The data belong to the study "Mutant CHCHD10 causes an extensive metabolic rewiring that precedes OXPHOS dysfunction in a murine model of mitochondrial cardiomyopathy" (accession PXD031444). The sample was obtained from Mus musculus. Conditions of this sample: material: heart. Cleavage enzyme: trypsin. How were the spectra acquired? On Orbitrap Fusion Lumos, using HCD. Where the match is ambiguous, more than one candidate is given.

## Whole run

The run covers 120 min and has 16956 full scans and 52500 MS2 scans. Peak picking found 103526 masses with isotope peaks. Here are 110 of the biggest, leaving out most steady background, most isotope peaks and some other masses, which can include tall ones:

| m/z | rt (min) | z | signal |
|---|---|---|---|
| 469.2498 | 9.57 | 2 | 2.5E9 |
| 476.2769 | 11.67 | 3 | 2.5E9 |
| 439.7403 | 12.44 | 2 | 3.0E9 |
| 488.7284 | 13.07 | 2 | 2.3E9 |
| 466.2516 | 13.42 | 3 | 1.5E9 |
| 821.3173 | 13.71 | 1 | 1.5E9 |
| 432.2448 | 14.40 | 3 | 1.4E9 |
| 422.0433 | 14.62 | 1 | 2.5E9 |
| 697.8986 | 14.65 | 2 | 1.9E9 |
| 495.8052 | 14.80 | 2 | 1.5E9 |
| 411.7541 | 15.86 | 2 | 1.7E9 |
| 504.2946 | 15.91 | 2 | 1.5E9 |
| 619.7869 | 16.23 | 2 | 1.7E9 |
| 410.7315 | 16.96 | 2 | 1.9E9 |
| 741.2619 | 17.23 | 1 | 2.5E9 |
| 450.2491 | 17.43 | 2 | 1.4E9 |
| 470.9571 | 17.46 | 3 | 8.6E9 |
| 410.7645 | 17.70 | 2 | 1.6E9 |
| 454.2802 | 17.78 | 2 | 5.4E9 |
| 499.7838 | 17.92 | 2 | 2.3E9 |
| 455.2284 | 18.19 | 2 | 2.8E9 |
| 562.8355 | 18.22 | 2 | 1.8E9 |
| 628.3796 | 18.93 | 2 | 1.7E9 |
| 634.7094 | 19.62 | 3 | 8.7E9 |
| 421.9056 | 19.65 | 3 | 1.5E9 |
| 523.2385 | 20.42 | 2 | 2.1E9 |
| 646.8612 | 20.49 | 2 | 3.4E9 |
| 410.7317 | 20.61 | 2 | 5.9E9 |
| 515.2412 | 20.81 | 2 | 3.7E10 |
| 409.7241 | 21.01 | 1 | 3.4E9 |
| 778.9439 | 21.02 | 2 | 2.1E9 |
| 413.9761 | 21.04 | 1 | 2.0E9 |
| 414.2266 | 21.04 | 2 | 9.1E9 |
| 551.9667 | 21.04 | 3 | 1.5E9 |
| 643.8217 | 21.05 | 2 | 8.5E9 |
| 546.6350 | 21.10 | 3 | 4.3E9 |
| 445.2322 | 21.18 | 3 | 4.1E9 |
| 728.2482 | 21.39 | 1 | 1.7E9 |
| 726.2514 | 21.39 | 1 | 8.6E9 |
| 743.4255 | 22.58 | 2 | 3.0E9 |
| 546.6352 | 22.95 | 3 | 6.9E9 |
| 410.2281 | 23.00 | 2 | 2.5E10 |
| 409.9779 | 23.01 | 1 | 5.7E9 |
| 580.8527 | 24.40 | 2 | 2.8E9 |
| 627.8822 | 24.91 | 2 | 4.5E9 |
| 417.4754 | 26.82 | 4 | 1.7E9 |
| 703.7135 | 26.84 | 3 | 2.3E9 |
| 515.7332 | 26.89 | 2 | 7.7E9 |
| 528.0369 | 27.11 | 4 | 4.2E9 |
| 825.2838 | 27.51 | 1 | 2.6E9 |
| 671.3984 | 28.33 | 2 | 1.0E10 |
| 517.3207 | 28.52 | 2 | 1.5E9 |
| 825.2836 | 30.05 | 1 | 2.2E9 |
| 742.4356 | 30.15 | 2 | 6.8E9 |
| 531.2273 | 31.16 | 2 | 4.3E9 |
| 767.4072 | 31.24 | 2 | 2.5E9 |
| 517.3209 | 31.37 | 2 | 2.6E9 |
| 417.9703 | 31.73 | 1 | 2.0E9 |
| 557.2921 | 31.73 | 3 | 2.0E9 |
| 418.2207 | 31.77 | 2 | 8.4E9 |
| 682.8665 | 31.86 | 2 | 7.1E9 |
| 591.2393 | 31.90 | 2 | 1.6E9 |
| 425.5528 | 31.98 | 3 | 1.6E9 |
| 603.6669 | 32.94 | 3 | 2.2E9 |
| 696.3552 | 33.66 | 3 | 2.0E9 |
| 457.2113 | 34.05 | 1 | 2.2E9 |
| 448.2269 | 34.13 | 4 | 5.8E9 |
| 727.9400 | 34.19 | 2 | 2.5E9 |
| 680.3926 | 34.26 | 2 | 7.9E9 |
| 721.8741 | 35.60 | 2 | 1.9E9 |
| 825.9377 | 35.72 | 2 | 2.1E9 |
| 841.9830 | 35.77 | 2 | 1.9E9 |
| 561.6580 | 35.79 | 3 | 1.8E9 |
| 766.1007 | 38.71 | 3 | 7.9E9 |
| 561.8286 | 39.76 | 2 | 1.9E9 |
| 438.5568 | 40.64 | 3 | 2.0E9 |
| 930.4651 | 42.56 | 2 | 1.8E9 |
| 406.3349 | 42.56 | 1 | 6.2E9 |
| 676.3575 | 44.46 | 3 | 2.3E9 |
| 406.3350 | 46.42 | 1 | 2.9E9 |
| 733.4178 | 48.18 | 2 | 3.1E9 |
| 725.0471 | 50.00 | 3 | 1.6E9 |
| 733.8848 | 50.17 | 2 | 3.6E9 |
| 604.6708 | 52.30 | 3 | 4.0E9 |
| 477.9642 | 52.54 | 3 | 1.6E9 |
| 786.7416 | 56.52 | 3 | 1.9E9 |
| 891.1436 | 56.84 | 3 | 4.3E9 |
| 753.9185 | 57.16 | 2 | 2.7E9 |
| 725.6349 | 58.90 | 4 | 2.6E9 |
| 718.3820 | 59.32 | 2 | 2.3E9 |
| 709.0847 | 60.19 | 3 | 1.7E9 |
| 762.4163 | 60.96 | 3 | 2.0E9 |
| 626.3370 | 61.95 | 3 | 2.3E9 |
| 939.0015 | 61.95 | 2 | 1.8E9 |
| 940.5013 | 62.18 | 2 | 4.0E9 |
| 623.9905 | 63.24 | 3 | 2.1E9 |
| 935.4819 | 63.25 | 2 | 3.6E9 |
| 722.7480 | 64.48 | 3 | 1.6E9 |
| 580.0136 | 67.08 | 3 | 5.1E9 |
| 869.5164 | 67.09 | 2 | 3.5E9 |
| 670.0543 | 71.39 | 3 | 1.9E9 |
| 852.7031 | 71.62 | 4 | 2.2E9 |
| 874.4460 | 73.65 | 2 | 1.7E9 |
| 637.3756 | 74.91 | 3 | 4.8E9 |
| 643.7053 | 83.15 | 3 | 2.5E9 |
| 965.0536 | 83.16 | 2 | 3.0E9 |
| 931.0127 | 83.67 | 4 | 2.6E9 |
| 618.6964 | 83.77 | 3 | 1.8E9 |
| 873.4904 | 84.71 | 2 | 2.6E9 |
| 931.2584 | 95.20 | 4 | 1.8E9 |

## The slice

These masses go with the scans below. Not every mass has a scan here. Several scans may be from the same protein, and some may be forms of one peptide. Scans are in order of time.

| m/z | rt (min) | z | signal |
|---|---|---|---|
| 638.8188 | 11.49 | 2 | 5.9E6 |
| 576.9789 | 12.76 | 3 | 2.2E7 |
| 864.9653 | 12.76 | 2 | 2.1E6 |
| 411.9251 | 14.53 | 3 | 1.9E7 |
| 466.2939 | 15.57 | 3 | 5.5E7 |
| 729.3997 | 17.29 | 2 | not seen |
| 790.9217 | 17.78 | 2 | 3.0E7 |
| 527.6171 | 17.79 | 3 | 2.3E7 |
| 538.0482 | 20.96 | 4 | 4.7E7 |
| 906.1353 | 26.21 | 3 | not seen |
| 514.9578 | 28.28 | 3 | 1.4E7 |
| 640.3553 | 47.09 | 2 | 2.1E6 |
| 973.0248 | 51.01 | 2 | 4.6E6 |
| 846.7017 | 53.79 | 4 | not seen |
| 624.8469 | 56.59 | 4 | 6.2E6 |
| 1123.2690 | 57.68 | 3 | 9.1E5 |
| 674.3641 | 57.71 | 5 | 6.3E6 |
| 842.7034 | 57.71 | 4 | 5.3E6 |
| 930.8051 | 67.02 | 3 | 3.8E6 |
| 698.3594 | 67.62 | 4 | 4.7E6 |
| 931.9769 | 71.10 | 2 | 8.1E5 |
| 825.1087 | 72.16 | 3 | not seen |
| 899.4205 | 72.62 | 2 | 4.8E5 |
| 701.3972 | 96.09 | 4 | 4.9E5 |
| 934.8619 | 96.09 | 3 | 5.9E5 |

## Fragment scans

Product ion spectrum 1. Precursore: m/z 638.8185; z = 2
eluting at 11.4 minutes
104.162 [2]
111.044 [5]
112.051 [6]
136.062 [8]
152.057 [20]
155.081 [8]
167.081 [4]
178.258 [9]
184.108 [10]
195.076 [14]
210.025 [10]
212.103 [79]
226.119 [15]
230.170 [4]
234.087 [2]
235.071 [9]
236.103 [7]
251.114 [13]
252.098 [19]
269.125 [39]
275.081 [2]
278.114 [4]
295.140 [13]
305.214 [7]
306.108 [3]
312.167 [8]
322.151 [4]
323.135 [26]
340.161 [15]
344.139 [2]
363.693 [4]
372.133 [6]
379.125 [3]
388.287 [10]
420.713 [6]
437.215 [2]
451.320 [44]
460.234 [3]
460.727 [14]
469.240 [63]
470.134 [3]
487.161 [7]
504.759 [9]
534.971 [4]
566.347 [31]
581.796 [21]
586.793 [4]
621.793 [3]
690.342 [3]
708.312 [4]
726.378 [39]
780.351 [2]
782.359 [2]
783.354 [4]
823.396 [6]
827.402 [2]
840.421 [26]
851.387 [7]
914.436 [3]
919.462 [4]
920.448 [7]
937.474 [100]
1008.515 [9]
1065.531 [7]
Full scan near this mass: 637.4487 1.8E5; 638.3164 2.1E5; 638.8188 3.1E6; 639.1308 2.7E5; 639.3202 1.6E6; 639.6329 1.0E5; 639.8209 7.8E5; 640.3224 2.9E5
Match: NPGAPNC(cam)DK(tmtpro) - firm, 99%
Peak annotations: {"155.081": "internal PG", "184.108": "a2", "195.076": "b2-NH3", "212.103": "b2", "226.119": "internal PGA", "251.114": "b3-H2O", "252.098": "b3-NH3", "269.125": "b3", "275.081": "internal NC(cam)", "305.214": "tag ion", "312.167": "a4", "322.151": "b4-H2O", "323.135": "b4-NH3", "340.161": "b4", "372.133": "internal PNC(cam)", "420.713": "y4++", "437.215": "b5", "451.320": "y1", "460.234": "y5-H2O++", "460.727": "y5-NH3++", "469.240": "y5++", "487.161": "internal PNC(cam)D", "504.759": "y6++", "566.347": "y2", "581.796": "y8++", "726.378": "y3", "823.396": "y4-NH3", "840.421": "y4", "919.462": "y5-H2O", "920.448": "y5-NH3", "937.474": "y5", "1008.515": "y6", "1065.531": "y7"}

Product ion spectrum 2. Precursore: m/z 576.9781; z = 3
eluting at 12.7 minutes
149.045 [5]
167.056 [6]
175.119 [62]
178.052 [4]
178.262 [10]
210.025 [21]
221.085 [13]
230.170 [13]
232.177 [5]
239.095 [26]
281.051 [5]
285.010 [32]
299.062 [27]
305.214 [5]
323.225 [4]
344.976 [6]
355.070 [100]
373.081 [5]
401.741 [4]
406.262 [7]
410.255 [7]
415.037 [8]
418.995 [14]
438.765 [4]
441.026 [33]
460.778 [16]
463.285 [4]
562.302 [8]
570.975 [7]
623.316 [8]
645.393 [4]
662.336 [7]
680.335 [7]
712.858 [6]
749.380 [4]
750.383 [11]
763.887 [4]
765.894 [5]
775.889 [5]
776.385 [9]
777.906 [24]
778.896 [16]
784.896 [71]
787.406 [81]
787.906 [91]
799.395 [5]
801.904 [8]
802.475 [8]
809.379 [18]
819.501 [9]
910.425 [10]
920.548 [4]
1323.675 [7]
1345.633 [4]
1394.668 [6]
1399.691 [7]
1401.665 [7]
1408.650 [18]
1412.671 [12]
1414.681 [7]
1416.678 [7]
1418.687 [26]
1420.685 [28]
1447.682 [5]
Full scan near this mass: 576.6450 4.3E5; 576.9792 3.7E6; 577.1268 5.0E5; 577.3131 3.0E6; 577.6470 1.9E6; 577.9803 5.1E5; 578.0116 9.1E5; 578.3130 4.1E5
Match: (tmtpro)-TGC(cam)GETPK(tmtpro)N(deam)R - firm, 99%
Peak annotations: {"175.119": "y1", "305.214": "tag ion", "401.741": "y4-NH3++", "406.262": "b1", "410.255": "y4++", "460.778": "y5++", "463.285": "b2", "570.975": "precursor-H2O+++", "623.316": "b3", "645.393": "internal PK(tmtpro)N(deam)", "662.336": "y9++", "680.335": "b4", "777.906": "b9++", "802.475": "y4-NH3", "809.379": "b5", "819.501": "y4", "910.425": "b6", "920.548": "y5", "1323.675": "y9"}

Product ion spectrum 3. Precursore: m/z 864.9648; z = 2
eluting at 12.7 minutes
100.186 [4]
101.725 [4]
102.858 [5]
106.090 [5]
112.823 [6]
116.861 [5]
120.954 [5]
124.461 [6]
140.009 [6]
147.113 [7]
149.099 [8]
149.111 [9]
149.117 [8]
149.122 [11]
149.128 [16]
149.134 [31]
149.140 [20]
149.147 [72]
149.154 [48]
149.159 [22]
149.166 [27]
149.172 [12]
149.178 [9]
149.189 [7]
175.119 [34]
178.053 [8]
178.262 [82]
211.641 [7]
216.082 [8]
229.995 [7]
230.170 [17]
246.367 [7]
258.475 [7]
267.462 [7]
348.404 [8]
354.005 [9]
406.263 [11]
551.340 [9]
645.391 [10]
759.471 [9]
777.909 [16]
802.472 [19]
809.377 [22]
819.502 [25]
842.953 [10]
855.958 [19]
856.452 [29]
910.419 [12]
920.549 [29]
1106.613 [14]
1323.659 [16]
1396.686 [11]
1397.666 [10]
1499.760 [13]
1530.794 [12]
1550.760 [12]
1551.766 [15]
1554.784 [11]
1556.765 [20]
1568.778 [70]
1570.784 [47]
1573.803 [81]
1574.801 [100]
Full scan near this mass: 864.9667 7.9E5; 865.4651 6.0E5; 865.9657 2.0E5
Same neutral mass as scan 2, at another charge and at about the same time. Recurring here: scan 2's b1, b5, b6, b9++, y1, y4, y5 and y9.
Match: (tmtpro)-TGC(cam)GETPK(tmtpro)N(deam)R - good, 95%
Peak annotations: {"175.119": "y1", "406.263": "b1", "645.391": "internal PK(tmtpro)N(deam)", "777.909": "b9++", "802.472": "y4-NH3", "809.377": "b5", "819.502": "y4", "855.958": "precursor-H2O++", "856.452": "precursor-NH3++", "910.419": "b6", "920.549": "y5", "1106.613": "y7", "1323.659": "y9"}

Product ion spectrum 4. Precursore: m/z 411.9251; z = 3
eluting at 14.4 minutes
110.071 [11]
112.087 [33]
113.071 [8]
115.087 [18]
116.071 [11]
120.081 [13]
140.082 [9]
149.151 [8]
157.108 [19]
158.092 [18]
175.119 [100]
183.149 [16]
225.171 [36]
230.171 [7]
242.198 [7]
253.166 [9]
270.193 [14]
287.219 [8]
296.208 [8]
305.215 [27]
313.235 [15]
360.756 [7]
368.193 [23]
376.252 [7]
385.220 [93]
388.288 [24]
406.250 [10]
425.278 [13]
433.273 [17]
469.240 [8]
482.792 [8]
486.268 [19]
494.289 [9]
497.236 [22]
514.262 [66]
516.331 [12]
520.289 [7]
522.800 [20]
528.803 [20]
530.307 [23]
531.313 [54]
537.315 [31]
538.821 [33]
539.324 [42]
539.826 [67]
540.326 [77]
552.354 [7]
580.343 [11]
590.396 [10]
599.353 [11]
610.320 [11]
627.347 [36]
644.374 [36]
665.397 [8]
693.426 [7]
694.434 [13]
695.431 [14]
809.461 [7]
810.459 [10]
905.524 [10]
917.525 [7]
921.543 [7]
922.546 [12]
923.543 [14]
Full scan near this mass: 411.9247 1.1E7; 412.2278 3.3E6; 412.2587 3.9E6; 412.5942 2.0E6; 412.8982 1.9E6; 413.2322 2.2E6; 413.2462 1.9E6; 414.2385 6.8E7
Match: RLDELK(tmtpro)R - firm, 99%
Peak annotations: {"112.087": "imm R-NH3", "157.108": "y1-H2O", "158.092": "y1-NH3", "175.119": "y1", "242.198": "a2", "253.166": "b2-NH3", "270.193": "b2", "305.215": "tag ion", "360.756": "y3++", "368.193": "b3-NH3", "385.220": "b3", "406.250": "precursor-NH3+++", "425.278": "y4++", "482.792": "y5++", "486.268": "a4", "497.236": "b4-NH3", "514.262": "b4", "590.396": "y2-NH3", "599.353": "a5", "610.320": "b5-NH3", "627.347": "b5"}

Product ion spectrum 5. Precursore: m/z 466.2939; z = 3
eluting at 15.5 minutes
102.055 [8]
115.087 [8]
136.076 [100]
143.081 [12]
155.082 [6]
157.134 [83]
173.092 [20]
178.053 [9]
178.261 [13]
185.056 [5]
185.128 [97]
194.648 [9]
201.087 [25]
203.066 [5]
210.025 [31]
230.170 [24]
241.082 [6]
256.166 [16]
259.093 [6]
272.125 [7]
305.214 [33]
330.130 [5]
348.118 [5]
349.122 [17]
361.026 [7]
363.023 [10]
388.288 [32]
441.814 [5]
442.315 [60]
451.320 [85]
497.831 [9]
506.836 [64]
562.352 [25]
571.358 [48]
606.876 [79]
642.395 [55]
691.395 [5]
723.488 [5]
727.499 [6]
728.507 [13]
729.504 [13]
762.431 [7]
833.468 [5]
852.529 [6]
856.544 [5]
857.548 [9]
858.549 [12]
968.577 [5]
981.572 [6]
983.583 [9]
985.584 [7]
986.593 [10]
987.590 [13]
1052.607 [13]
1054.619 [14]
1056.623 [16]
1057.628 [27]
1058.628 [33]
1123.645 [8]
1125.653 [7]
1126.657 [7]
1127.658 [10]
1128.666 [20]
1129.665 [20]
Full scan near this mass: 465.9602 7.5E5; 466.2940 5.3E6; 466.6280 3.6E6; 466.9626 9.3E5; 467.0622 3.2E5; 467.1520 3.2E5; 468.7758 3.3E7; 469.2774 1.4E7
Match: IAAEEK(tmtpro)K(tmtpro) - firm, 99%
Peak annotations: {"102.055": "imm E", "115.087": "internal AA-CO", "143.081": "internal AA", "157.134": "a2", "173.092": "internal AE-CO", "185.128": "b2", "201.087": "internal AE", "241.082": "internal EE-H2O", "256.166": "b3", "259.093": "internal EE", "272.125": "internal AAE", "305.214": "tag ion", "330.130": "internal AEE", "442.315": "y2++", "451.320": "y1", "497.831": "y3-H2O++", "506.836": "y3++", "562.352": "y4-H2O++", "571.358": "y4++", "606.876": "y5++", "642.395": "y6++", "691.395": "internal EEK(tmtpro)", "762.431": "internal AEEK(tmtpro)"}

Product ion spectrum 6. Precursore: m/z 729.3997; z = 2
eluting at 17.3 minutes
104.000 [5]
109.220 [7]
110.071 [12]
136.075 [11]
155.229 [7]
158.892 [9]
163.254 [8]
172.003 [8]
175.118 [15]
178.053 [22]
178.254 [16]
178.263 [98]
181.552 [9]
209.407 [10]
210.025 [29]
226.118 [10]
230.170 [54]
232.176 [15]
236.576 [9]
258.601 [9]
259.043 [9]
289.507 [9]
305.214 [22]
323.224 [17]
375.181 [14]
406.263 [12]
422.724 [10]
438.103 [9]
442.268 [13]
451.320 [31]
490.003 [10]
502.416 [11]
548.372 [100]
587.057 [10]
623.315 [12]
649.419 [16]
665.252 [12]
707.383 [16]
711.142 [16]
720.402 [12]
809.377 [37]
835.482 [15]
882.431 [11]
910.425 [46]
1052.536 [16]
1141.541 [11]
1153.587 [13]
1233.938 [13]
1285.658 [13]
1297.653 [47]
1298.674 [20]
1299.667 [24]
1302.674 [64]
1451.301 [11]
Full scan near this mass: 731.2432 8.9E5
Relative to scan 2, the neutral mass is about 271.13 Da lighter. Shared peaks include that scan's b1, b3, b5 and b6. Shifted by that mass: scan 2's y4 to 548.372 (y2 here), y5 to 649.419 (y3 here), y9 to 1052.536 (y7 here).
Match: (tmtpro)-TGC(cam)GETPK(tmtpro) - firm, 99%
Peak annotations: {"305.214": "tag ion", "406.263": "b1", "451.320": "y1", "548.372": "y2", "623.315": "b3", "649.419": "y3", "809.377": "b5", "835.482": "y5", "882.431": "a6", "910.425": "b6", "1052.536": "y7"}

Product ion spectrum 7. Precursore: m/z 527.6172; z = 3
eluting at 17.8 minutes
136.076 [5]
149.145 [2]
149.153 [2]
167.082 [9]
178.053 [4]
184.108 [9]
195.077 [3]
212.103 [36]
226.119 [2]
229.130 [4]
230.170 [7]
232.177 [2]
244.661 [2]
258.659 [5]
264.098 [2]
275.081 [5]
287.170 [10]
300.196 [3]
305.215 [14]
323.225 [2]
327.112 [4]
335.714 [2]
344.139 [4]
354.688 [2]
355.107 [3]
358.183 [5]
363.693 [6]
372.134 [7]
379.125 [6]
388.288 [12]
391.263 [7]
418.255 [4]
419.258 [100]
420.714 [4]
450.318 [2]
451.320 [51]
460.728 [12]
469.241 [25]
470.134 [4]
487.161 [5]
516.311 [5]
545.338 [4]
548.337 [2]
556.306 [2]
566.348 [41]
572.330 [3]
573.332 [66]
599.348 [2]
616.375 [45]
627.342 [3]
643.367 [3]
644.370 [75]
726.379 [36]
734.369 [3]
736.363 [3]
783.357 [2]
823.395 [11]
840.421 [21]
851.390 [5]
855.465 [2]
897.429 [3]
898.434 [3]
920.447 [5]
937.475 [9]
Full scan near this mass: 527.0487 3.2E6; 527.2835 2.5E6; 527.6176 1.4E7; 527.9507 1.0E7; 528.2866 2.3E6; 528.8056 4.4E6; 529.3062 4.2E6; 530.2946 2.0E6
Compared with scan 1, the neutral mass is about 304.21 Da heavier. Recurring here: that scan's y1, y2, y3, y4, y4++, y5 and y5++. Moved by the same mass: scan 1's b2 to 516.311, b3 to 573.332, b4 to 644.370.
Match: (tmtpro)-NPGAPNC(cam)DK(tmtpro) - firm, 99%
Peak annotations: {"184.108": "internal PN-CO", "212.103": "internal PN", "226.119": "internal PGA", "275.081": "internal NC(cam)", "305.215": "tag ion", "354.688": "y3-H2O++", "363.693": "y3++", "372.134": "internal PNC(cam)", "391.263": "a1", "419.258": "b1", "420.714": "y4++", "451.320": "y1", "460.728": "y5-NH3++", "469.241": "y5++", "487.161": "internal PNC(cam)D", "516.311": "b2", "545.338": "a3", "548.337": "y2-H2O", "556.306": "b3-NH3", "566.348": "y2", "573.332": "b3", "616.375": "a4", "627.342": "b4-NH3", "644.370": "b4", "726.379": "y3", "823.395": "y4-NH3", "840.421": "y4", "855.465": "b6", "920.447": "y5-NH3", "937.475": "y5"}

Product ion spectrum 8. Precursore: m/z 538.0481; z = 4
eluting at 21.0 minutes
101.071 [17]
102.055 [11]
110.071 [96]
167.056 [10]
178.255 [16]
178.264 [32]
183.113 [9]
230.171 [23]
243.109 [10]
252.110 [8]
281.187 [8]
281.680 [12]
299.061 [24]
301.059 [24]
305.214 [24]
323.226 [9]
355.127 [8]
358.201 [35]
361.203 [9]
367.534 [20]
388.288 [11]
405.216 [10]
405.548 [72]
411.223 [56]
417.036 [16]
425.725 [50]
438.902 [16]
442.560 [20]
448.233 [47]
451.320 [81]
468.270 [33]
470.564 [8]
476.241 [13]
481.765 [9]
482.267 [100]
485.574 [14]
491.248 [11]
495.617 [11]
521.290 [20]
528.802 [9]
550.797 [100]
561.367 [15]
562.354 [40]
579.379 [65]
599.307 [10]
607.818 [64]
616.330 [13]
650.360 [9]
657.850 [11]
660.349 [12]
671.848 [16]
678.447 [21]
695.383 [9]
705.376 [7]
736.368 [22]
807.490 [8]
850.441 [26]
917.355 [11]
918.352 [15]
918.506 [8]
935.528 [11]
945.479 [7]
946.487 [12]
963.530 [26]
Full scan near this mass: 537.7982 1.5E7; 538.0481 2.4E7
Match: (tmtpro)-RMEELHNQEVQK(tmtpro) - firm, 99%
Peak annotations: {"101.071": "imm Q", "102.055": "imm E", "110.071": "imm H", "243.109": "internal NQ", "252.110": "internal HN", "281.680": "y2-NH3++", "305.214": "tag ion", "361.203": "b3++", "367.534": "b6+++", "405.548": "b7+++", "425.725": "b4++", "448.233": "b8+++", "451.320": "y1", "482.267": "b5++", "491.248": "b9+++", "550.797": "b6++", "561.367": "y2-H2O", "562.354": "y2-NH3", "579.379": "y2", "599.307": "b7-NH3++", "607.818": "b7++", "671.848": "b8++", "678.447": "y3", "736.368": "b9++", "807.490": "y4", "850.441": "b4", "935.528": "a5", "963.530": "b5"}

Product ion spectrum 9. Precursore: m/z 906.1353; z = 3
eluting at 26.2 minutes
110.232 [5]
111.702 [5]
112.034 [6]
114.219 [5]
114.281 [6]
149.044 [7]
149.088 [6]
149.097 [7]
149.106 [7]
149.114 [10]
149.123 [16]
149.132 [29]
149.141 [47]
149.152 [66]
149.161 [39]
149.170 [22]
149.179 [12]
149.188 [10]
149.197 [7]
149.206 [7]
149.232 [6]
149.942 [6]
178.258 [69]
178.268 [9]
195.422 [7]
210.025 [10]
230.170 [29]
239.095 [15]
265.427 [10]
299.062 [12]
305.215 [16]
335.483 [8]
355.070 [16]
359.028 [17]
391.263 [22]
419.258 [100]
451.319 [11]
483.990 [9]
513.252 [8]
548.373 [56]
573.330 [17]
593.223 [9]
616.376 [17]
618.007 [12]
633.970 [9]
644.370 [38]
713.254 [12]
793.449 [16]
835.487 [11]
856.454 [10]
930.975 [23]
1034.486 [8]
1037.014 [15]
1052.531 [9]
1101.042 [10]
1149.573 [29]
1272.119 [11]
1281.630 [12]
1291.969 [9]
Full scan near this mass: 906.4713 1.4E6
Relative to scan 7, the neutral mass is about 1135.55 Da heavier. Recurring here: that scan's b1, b3, b4 and y1. Moved by the same mass, divided by the ion's charge: that scan's y5++ to 1037.014 (y13++ here).
Match: (tmtpro)-NPGAPN(deam)C(cam)DK(tmtpro)TGC(cam)GETPK(tmtpro) - firm, 98%
Peak annotations: {"305.215": "tag ion", "391.263": "a1", "419.258": "b1", "451.319": "y1", "548.373": "y2", "573.330": "b3", "616.376": "a4", "644.370": "b4", "793.449": "y9++", "835.487": "y5", "856.454": "b6", "930.975": "y11++", "1034.486": "b14++", "1037.014": "y13++", "1052.531": "y7", "1101.042": "y15++", "1149.573": "y16++"}

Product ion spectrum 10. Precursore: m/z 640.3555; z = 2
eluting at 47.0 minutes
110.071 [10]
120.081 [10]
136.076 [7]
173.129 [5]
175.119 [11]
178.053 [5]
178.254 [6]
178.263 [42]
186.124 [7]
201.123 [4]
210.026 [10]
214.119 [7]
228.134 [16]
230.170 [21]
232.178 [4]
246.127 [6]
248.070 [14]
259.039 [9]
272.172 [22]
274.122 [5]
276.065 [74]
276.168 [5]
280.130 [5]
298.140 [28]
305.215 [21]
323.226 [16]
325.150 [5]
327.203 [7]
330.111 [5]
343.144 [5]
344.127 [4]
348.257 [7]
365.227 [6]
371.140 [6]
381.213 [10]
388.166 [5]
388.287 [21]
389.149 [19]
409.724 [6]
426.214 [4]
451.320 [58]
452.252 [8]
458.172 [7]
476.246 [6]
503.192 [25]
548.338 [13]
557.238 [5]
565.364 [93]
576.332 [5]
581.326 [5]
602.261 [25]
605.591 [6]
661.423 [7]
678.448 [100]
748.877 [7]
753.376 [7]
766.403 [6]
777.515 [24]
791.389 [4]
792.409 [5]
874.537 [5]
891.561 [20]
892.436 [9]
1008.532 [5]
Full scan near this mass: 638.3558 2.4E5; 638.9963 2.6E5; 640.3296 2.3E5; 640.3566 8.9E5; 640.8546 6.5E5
Match: DC(cam)LNVLNK(tmtpro) - firm, 99%
Peak annotations: {"186.124": "internal NV-CO", "214.119": "internal NV", "228.134": "internal LN", "246.127": "internal C(cam)L-CO", "248.070": "a2", "274.122": "internal C(cam)L", "276.065": "b2", "305.215": "tag ion", "327.203": "internal LNV", "371.140": "b3-H2O", "388.166": "internal C(cam)LN", "389.149": "b3", "451.320": "y1", "503.192": "b4", "548.338": "y2-NH3", "565.364": "y2", "602.261": "b5", "661.423": "y3-NH3", "678.448": "y3", "777.515": "y4", "874.537": "y5-NH3", "891.561": "y5"}

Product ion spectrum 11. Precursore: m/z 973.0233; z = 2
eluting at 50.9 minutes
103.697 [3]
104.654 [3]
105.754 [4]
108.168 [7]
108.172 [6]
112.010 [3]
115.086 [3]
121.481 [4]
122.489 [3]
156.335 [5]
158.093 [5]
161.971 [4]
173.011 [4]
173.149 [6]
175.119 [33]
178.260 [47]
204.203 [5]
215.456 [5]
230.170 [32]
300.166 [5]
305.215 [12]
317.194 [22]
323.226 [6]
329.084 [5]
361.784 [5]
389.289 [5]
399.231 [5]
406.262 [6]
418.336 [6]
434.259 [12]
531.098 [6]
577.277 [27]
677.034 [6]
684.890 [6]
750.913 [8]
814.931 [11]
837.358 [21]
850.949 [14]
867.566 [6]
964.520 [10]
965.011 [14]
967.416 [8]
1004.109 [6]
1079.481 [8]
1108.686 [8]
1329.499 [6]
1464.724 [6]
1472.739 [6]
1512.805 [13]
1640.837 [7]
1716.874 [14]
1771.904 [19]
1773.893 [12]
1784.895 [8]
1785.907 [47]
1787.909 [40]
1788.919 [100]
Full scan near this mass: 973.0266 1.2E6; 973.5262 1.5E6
Match: (tmtpro)-EK(tmtpro)LEMEMEAAR - firm, 99%
Peak annotations: {"158.093": "y1-NH3", "175.119": "y1", "300.166": "y3-NH3", "305.215": "tag ion", "317.194": "y3", "406.262": "a1", "434.259": "b1", "577.277": "y5", "684.890": "b6++", "814.931": "b8++", "837.358": "y7", "964.520": "precursor-NH3++", "1079.481": "y9", "1108.686": "b4"}

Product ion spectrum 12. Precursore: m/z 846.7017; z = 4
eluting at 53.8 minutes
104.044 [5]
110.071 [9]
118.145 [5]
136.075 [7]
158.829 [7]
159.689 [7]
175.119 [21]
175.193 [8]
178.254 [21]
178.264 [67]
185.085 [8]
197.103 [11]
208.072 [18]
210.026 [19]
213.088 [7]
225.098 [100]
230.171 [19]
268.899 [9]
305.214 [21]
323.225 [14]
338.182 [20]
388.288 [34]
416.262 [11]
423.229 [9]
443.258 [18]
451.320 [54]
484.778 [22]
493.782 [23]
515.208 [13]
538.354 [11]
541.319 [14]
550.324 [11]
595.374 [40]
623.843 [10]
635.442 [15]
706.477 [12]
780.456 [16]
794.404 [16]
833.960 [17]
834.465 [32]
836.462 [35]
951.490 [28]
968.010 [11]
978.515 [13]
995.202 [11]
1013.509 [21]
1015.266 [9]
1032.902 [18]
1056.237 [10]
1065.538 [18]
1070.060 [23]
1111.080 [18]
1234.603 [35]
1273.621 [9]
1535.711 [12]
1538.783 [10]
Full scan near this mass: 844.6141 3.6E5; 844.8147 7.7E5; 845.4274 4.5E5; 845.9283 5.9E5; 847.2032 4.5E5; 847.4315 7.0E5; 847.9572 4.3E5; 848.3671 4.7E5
Match: SHIDK(tmtpro)TLM(ox)LNEDK(tmtpro)PADDYSAVLQR - firm, 99%
Peak annotations: {"110.071": "imm H", "136.075": "imm Y", "175.119": "y1", "197.103": "a2", "225.098": "b2", "305.214": "tag ion", "338.182": "b3", "416.262": "y3", "443.258": "b5++", "484.778": "b6-H2O++", "493.782": "b6++", "541.319": "b7-H2O++", "550.324": "b7++", "623.843": "b8++", "833.960": "y12++", "834.465": "y12++ M+1", "836.462": "y7", "951.490": "y8", "1234.603": "y11"}

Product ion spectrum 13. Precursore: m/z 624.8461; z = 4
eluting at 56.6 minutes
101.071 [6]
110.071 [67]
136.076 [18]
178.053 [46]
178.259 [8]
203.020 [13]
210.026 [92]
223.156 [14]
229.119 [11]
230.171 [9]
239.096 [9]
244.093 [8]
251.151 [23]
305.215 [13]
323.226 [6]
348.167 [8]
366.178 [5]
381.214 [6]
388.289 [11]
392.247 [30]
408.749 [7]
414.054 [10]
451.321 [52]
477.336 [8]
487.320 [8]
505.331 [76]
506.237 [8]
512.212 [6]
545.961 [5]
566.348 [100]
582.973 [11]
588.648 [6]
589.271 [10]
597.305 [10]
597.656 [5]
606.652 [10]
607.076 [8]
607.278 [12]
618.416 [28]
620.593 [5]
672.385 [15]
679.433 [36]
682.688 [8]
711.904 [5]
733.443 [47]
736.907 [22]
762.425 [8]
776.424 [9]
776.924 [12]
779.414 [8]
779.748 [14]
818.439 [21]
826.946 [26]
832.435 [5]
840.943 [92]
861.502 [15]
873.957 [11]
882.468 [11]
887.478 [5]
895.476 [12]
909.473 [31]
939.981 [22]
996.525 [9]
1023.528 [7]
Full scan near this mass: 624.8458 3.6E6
Match: (tmtpro)-SIIDQYELREEHLDK(tmtpro) - firm, 99%
Peak annotations: {"101.071": "imm Q", "110.071": "imm H", "136.076": "imm Y", "223.156": "internal HL-CO", "229.119": "internal ID", "244.093": "internal DQ", "251.151": "internal HL", "305.215": "tag ion", "366.178": "internal HLD", "392.247": "b1", "408.749": "y4++", "451.321": "y1", "477.336": "a2", "487.320": "b2-H2O", "505.331": "b2", "545.961": "y10+++", "566.348": "y2", "588.648": "y11+++", "606.652": "b12+++", "618.416": "b3", "620.593": "precursor-NH3++++", "672.385": "y8++", "679.433": "y3", "682.688": "b14+++", "711.904": "b9++", "733.443": "b4", "736.907": "y9++", "776.424": "b10++", "776.924": "b10++ M+1", "818.439": "y10++", "832.435": "b11-NH3++", "840.943": "b11++", "861.502": "b5", "873.957": "y11-NH3++", "882.468": "y11++", "909.473": "b12++", "939.981": "y12++", "996.525": "y13++", "1023.528": "b14++"}

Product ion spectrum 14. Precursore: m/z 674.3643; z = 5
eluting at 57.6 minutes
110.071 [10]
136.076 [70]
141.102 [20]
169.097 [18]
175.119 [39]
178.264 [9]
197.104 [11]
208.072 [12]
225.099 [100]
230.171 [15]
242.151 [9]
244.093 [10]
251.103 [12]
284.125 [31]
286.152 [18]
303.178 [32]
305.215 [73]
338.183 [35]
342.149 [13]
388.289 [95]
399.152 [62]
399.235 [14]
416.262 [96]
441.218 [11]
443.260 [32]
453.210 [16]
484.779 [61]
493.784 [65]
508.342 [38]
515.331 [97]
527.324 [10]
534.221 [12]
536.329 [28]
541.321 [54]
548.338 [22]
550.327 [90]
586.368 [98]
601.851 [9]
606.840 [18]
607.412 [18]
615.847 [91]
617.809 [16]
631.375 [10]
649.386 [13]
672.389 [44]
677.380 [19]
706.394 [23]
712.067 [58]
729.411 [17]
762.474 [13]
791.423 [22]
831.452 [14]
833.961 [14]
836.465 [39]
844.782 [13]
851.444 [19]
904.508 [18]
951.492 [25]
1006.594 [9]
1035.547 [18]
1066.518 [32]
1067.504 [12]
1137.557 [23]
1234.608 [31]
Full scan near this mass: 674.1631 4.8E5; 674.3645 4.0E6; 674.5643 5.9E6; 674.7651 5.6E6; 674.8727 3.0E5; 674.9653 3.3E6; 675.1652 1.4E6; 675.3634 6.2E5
Compared with scan 12, this peptide measures about 15.99 Da lighter. Shared peaks include that scan's b6++, b7++, y1, y3, y7, y8, y11 and y12++. Shifted by that mass, divided by the ion's charge: that scan's b8++ to 615.847.
Match: SHIDK(tmtpro)TLMLNEDK(tmtpro)PADDYSAVLQR - firm, 99%
Peak annotations: {"110.071": "imm H", "136.076": "imm Y", "141.102": "internal PA-CO", "169.097": "internal PA", "175.119": "y1", "197.104": "a2", "225.099": "b2", "242.151": "internal LQ", "244.093": "internal NE", "251.103": "internal YS", "284.125": "internal PAD", "286.152": "y2-NH3", "303.178": "y2", "305.215": "tag ion", "338.183": "b3", "399.152": "internal PADD", "399.235": "y3-NH3", "416.262": "y3", "443.260": "b5++", "453.210": "b4", "484.779": "b6-H2O++", "493.784": "b6++", "515.331": "y4", "541.321": "b7-H2O++", "548.338": "internal DK(tmtpro)", "550.327": "b7++", "586.368": "y5", "606.840": "b8-H2O++", "615.847": "b8++", "617.809": "y11++", "631.375": "internal DK(tmtpro)T-H2O", "649.386": "internal DK(tmtpro)T", "672.389": "b9++", "677.380": "internal EDK(tmtpro)", "712.067": "b13+++", "729.411": "b10++", "762.474": "internal IDK(tmtpro)T", "791.423": "internal NEDK(tmtpro)", "833.961": "y12++", "836.465": "y7", "844.782": "b17+++", "851.444": "b12++", "951.492": "y8", "1066.518": "y9", "1137.557": "y10", "1234.608": "y11"}

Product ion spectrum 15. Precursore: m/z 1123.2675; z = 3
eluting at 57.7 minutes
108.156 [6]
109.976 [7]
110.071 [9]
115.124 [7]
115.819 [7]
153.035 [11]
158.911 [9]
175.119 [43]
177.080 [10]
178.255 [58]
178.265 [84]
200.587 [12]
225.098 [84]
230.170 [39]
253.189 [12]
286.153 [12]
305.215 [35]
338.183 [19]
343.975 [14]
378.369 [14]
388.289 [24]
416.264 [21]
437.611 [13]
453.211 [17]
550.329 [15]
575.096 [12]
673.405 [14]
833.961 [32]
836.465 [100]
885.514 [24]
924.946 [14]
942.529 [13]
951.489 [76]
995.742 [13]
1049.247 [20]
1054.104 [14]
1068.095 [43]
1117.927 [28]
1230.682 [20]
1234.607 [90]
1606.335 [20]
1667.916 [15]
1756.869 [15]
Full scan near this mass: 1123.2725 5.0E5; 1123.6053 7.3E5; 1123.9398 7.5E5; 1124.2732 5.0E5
Same neutral mass as scan 14, in a different charge state and at about the same time. The peaks in common include scan 14's b4, b7++, y1, y3, y7, y8, y11 and y12++.
Match: SHIDK(tmtpro)TLMLNEDK(tmtpro)PADDYSAVLQR - firm, 99%
Peak annotations: {"110.071": "imm H", "175.119": "y1", "225.098": "b2", "286.153": "y2-NH3", "305.215": "tag ion", "338.183": "b3", "416.264": "y3", "453.211": "b4", "550.329": "b7++", "673.405": "y6", "833.961": "y12++", "836.465": "y7", "885.514": "b5", "951.489": "y8", "1230.682": "b8", "1234.607": "y11"}

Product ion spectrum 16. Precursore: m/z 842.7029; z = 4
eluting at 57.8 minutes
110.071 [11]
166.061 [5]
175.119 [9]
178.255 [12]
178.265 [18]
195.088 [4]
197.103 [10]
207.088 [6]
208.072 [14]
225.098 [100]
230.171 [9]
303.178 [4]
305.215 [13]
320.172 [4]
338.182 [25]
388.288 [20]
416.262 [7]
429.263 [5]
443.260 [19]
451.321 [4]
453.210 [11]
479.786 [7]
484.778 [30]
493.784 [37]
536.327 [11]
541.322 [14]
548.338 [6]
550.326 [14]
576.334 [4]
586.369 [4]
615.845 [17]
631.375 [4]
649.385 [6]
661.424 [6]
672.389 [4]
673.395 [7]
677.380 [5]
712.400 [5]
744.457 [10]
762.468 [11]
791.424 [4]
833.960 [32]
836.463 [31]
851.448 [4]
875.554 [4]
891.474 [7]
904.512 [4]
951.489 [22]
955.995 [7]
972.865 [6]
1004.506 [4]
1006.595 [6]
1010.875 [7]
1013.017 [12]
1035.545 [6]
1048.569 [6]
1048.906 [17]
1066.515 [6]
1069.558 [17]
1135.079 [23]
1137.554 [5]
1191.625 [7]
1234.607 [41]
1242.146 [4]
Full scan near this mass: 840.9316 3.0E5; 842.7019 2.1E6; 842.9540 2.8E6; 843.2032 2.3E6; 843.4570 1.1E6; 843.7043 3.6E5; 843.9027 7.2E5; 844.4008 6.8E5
Same neutral mass as scan 15, in a different charge state and at about the same time. The peaks in common include scan 15's b7++, y1, y3, y6, y7, y8, y11 and y12++.
Match: SHIDK(tmtpro)TLMLNEDK(tmtpro)PADDYSAVLQR - firm, 99%
Peak annotations: {"110.071": "imm H", "175.119": "y1", "197.103": "a2", "207.088": "b2-H2O", "225.098": "b2", "303.178": "y2", "305.215": "tag ion", "320.172": "b3-H2O", "338.182": "b3", "416.262": "y3", "443.260": "b5++", "453.210": "b4", "484.778": "b6-H2O++", "493.784": "b6++", "541.322": "b7-H2O++", "548.338": "internal DK(tmtpro)", "550.326": "b7++", "586.369": "y5", "615.845": "b8++", "631.375": "internal DK(tmtpro)T-H2O", "649.385": "internal DK(tmtpro)T", "661.424": "internal IDK(tmtpro)", "672.389": "b9++", "673.395": "y6", "677.380": "internal EDK(tmtpro)", "762.468": "internal IDK(tmtpro)T", "791.424": "internal NEDK(tmtpro)", "833.960": "y12++", "836.463": "y7", "851.448": "b12++", "891.474": "y13++", "951.489": "y8", "955.995": "y14++", "1004.506": "y15-NH3++", "1010.875": "y21+++", "1013.017": "y15++", "1048.569": "y22+++", "1048.906": "y22+++ M+1", "1066.515": "y9", "1069.558": "y16++", "1135.079": "y17++", "1137.554": "y10", "1191.625": "y18++", "1234.607": "y11", "1242.146": "y19++"}

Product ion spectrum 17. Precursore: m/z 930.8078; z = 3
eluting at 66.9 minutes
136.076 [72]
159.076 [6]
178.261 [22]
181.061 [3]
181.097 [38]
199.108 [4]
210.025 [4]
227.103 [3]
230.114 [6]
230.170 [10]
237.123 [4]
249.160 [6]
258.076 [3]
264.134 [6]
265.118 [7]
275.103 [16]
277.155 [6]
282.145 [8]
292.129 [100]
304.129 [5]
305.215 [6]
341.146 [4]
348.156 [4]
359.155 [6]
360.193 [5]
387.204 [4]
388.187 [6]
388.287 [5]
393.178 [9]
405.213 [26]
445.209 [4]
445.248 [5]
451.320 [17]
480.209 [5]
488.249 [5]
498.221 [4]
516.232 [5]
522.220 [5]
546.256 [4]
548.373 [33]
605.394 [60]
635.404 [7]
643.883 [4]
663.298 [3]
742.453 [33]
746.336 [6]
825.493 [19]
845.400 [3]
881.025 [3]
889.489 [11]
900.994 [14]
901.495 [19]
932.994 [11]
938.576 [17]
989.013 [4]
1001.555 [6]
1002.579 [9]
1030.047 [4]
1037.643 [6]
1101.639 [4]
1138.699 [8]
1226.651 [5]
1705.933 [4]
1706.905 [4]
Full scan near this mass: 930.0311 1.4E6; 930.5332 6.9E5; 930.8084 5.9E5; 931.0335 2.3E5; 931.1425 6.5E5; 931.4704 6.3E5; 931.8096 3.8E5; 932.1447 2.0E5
Match: YQLYTGAEPTTSEFTVLM(ox)HGPK(tmtpro) - good, 90%
Peak annotations: {"136.076": "imm Y", "159.076": "internal TG", "181.097": "internal PT-H2O", "199.108": "internal PT", "227.103": "internal EP", "230.114": "internal TGA", "237.123": "internal YT-CO", "249.160": "internal LY-CO", "264.134": "a2", "265.118": "internal YT", "275.103": "b2-NH3", "277.155": "internal LY", "292.129": "b2", "305.215": "tag ion", "359.155": "internal TGAE", "360.193": "internal VLM(ox)", "387.204": "b3-H2O", "388.187": "b3-NH3", "393.178": "internal YTGA", "405.213": "b3", "445.248": "y5++", "451.320": "y1", "516.232": "internal PTTSE", "548.373": "y2", "605.394": "y3", "663.298": "internal PTTSEF", "742.453": "y4", "825.493": "y5-CH4SO", "889.489": "y5", "900.994": "y14-CH4SO++", "901.495": "y14-CH4SO++ M+1", "932.994": "y14++", "938.576": "y6-CH4SO", "1002.579": "y6", "1037.643": "y7-CH4SO", "1101.639": "y7"}

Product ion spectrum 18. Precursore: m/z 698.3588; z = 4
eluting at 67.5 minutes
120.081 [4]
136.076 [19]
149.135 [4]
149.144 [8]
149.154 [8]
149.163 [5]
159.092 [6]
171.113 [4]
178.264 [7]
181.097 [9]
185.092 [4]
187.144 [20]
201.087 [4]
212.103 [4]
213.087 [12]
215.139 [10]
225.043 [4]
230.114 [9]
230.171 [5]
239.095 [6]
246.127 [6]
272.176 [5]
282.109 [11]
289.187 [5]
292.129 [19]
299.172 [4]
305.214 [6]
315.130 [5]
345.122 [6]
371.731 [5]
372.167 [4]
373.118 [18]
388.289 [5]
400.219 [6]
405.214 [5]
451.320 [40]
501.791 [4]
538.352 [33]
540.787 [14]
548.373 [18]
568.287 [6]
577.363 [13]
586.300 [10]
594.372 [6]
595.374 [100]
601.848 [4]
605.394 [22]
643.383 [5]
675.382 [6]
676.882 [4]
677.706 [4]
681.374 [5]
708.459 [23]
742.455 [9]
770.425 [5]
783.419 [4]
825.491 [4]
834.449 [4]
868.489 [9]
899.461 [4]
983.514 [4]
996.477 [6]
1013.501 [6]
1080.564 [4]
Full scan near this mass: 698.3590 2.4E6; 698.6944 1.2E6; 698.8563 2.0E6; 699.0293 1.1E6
The same neutral mass as scan 17, at another charge. The peaks in common include scan 17's b2, b3, y1, y2, y3 and y4.
Match: YQLYTGAEPTTSEFTVLM(ox)HGPK(tmtpro) - firm, 99%
Peak annotations: {"120.081": "imm F", "136.076": "imm Y", "212.103": "internal TGA-H2O", "230.114": "internal TGA", "292.129": "b2", "305.214": "tag ion", "371.731": "y4++", "405.214": "b3", "451.320": "y1", "501.791": "y6++", "548.373": "y2", "601.848": "y8++", "605.394": "y3", "643.383": "y9-CH4SO++", "675.382": "y9++", "742.455": "y4", "783.419": "y11++", "825.491": "y5-CH4SO"}

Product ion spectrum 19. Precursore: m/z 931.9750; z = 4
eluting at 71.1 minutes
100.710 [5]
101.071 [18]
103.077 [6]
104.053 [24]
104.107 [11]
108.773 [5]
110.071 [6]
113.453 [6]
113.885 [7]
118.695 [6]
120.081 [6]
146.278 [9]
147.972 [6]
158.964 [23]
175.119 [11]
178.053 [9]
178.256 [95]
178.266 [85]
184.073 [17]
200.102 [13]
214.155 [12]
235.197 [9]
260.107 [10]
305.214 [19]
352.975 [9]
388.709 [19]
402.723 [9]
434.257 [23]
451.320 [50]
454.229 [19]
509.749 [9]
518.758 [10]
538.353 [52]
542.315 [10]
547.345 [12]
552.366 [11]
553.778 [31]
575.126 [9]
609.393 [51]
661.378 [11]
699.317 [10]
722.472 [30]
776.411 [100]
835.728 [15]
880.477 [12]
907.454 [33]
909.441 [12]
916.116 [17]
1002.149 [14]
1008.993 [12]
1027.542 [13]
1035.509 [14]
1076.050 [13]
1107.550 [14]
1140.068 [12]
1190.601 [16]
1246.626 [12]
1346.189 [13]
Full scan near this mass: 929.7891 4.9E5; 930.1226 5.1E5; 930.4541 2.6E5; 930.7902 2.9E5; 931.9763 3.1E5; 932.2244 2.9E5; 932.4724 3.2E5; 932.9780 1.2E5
Match: (tmtpro)-ELNDMQAQLVEEC(cam)THRN(deam)ELQMQLASK(tmtpro) - tentative, 45% / (tmtpro)-ELNDMQAQLVEEC(cam)THRNELQMQLASK(tmtpro) with an M+1 precursor - speculative, 20% / (tmtpro)-ELNDMQAQLVEEC(cam)THRNELQ(deam)MQLASK(tmtpro) - speculative, 10% / (tmtpro)-ELNDMQAQLVEEC(cam)THRNELQMQ(deam)LASK(tmtpro) - speculative, 10%
The extra dalton could be deamidation or an isotope peak.
Peak annotations, assuming the first: {"101.071": "imm Q", "104.053": "imm M", "110.071": "imm H", "305.214": "tag ion", "434.257": "b1", "451.320": "y1", "538.353": "y2", "547.345": "b2", "609.393": "y3", "661.378": "b3", "722.472": "y4", "776.411": "b4", "880.477": "y12++", "907.454": "b5", "1035.509": "b6", "1140.068": "y16++"}

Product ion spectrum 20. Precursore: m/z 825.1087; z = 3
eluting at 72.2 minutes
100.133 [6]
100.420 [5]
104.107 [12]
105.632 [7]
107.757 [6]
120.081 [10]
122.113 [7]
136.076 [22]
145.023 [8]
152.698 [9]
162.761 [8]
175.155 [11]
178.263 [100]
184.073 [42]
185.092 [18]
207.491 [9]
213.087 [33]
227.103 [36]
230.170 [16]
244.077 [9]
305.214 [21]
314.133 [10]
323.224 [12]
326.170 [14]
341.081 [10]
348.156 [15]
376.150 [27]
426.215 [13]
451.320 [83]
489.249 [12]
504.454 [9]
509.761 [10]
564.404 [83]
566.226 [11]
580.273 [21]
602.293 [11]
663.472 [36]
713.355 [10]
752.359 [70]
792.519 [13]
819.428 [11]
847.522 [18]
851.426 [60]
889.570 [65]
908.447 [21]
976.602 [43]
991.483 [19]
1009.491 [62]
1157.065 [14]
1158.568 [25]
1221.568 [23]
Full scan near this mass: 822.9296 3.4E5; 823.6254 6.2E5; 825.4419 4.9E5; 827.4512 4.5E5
Match: (tmtpro)-C(cam)DTAVGTPDYISPEVLK(tmtpro) - firm, 99%
Peak annotations: {"136.076": "imm Y", "185.092": "internal SP", "213.087": "internal PD", "227.103": "internal PE", "305.214": "tag ion", "314.133": "internal TPD", "326.170": "internal PEV", "376.150": "internal PDY", "451.320": "y1", "564.404": "y2", "580.273": "b2", "663.472": "y3", "752.359": "b4", "792.519": "y4", "819.428": "precursor-NH3+++", "851.426": "b5", "889.570": "y5", "908.447": "b6", "976.602": "y6", "991.483": "b7-H2O", "1009.491": "b7", "1221.568": "b9"}

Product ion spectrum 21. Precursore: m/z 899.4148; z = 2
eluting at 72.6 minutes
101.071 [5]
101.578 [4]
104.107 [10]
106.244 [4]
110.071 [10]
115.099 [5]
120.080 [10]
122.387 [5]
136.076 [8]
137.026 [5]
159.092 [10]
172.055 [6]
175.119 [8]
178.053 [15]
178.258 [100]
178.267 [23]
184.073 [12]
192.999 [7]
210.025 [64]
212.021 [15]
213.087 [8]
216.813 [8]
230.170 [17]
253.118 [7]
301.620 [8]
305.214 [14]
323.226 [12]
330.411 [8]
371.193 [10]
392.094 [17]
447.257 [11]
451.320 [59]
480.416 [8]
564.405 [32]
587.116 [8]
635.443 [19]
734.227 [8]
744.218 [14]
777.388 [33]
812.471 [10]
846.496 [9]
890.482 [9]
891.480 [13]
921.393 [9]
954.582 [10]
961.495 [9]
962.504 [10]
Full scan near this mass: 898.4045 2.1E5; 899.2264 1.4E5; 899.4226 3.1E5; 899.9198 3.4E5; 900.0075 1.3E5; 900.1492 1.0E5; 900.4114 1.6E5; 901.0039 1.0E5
Match: unidentified

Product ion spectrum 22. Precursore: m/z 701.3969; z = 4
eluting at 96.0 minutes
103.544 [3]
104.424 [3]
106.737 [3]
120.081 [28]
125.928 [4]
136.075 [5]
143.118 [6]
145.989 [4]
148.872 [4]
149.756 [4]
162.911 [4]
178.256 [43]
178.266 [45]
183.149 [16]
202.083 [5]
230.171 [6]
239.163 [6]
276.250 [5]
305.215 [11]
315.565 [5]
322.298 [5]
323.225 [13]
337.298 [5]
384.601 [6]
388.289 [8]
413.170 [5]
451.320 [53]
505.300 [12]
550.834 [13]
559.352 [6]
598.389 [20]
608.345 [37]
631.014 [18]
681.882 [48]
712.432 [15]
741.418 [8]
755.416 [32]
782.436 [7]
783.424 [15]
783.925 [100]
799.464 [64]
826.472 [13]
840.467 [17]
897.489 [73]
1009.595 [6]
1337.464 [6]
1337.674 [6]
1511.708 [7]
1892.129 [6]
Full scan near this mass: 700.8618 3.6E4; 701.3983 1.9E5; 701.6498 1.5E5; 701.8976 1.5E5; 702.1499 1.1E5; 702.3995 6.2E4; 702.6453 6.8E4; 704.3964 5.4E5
Match: (tmtpro)-EAYK(tmtpro)DFFGINPISNFK(tmtpro) - firm, 99%
Peak annotations: {"120.081": "imm F", "136.075": "imm Y", "202.083": "internal SN", "305.215": "tag ion", "451.320": "y1", "505.300": "b2", "550.834": "b4++", "598.389": "y2", "608.345": "b5++", "681.882": "b6++", "712.432": "y3", "755.416": "b7++", "782.436": "y4-NH3", "783.925": "b8++", "799.464": "y4", "840.467": "b9++", "897.489": "b10++", "1009.595": "y6"}

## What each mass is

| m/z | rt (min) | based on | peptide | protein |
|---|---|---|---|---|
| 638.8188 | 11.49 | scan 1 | NPGAPNC(cam)DK(tmtpro) | Srl |
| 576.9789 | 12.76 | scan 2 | (tmtpro)-TGC(cam)GETPK(tmtpro)N(deam)R | Srl |
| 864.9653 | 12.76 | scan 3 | (tmtpro)-TGC(cam)GETPK(tmtpro)N(deam)R | Srl |
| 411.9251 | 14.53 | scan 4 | RLDELK(tmtpro)R | Atp5me (or a close relative) |
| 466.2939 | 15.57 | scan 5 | IAAEEK(tmtpro)K(tmtpro) | Atp5me |
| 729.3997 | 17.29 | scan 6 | (tmtpro)-TGC(cam)GETPK(tmtpro) | Srl |
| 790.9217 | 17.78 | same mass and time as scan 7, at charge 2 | (tmtpro)-NPGAPNC(cam)DK(tmtpro) | Srl |
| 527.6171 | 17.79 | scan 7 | (tmtpro)-NPGAPNC(cam)DK(tmtpro) | Srl |
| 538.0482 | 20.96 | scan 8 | (tmtpro)-RMEELHNQEVQK(tmtpro) | Nono |
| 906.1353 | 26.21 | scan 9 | (tmtpro)-NPGAPN(deam)C(cam)DK(tmtpro)TGC(cam)GETPK(tmtpro) | Srl |
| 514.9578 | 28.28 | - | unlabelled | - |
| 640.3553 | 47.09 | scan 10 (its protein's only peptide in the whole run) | DC(cam)LNVLNK(tmtpro) | Pfdn5 (rests on one peptide) |
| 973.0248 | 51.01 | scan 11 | (tmtpro)-EK(tmtpro)LEMEMEAAR | Nono |
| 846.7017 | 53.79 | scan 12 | SHIDK(tmtpro)TLM(ox)LNEDK(tmtpro)PADDYSAVLQR | Srl |
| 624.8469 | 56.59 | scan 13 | (tmtpro)-SIIDQYELREEHLDK(tmtpro) | Txlnb |
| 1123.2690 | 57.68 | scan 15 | SHIDK(tmtpro)TLMLNEDK(tmtpro)PADDYSAVLQR | Srl |
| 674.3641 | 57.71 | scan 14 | SHIDK(tmtpro)TLMLNEDK(tmtpro)PADDYSAVLQR | Srl |
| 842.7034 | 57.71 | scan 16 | SHIDK(tmtpro)TLMLNEDK(tmtpro)PADDYSAVLQR | Srl |
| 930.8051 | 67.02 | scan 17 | YQLYTGAEPTTSEFTVLM(ox)HGPK(tmtpro) | Srl |
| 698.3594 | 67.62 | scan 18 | YQLYTGAEPTTSEFTVLM(ox)HGPK(tmtpro) | Srl |
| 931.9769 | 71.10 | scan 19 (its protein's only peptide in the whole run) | (tmtpro)-ELNDMQAQLVEEC(cam)THRN(deam)ELQMQLASK(tmtpro) (uncertain) | Rock1 (rests on one peptide) |
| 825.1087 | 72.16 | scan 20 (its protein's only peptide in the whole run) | (tmtpro)-C(cam)DTAVGTPDYISPEVLK(tmtpro) | Rock1 (or a close relative) (rests on one peptide) |
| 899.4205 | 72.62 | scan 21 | unlabelled | - |
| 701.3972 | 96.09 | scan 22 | (tmtpro)-EAYK(tmtpro)DFFGINPISNFK(tmtpro) | Srl |
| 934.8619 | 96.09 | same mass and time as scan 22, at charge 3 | (tmtpro)-EAYK(tmtpro)DFFGINPISNFK(tmtpro) | Srl |

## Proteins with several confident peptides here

- Scans 1, 2, 3, 6, 7, 9, 12, 14, 15, 16, 17, 18 and 22: 7 peptides of Sarcalumenin (Srl, Q7TQ48). These scans cover residues 35-58, 120-141, 398-413 and 450-468 of its 472 residues.
- Scans 4 and 5: 2 peptides of ATP synthase F(0) complex subunit e, mitochondrial (Atp5me, Q06185). These scans cover residues 43-56 of its 71 residues. 1 of the peptides could also come from a close relative.
- Scans 8 and 11: 2 peptides of Non-POU domain-containing octamer-binding protein (Nono, Q99K48). These scans cover residues 296-306 and 327-338 of its 473 residues.
- Scans 19 and 20: 2 peptides of Rho-associated protein kinase 1 (Rock1, P70335). These scans cover residues 231-247 and 1058-1083 of its 1354 residues. 1 of the peptides could also come from a close relative.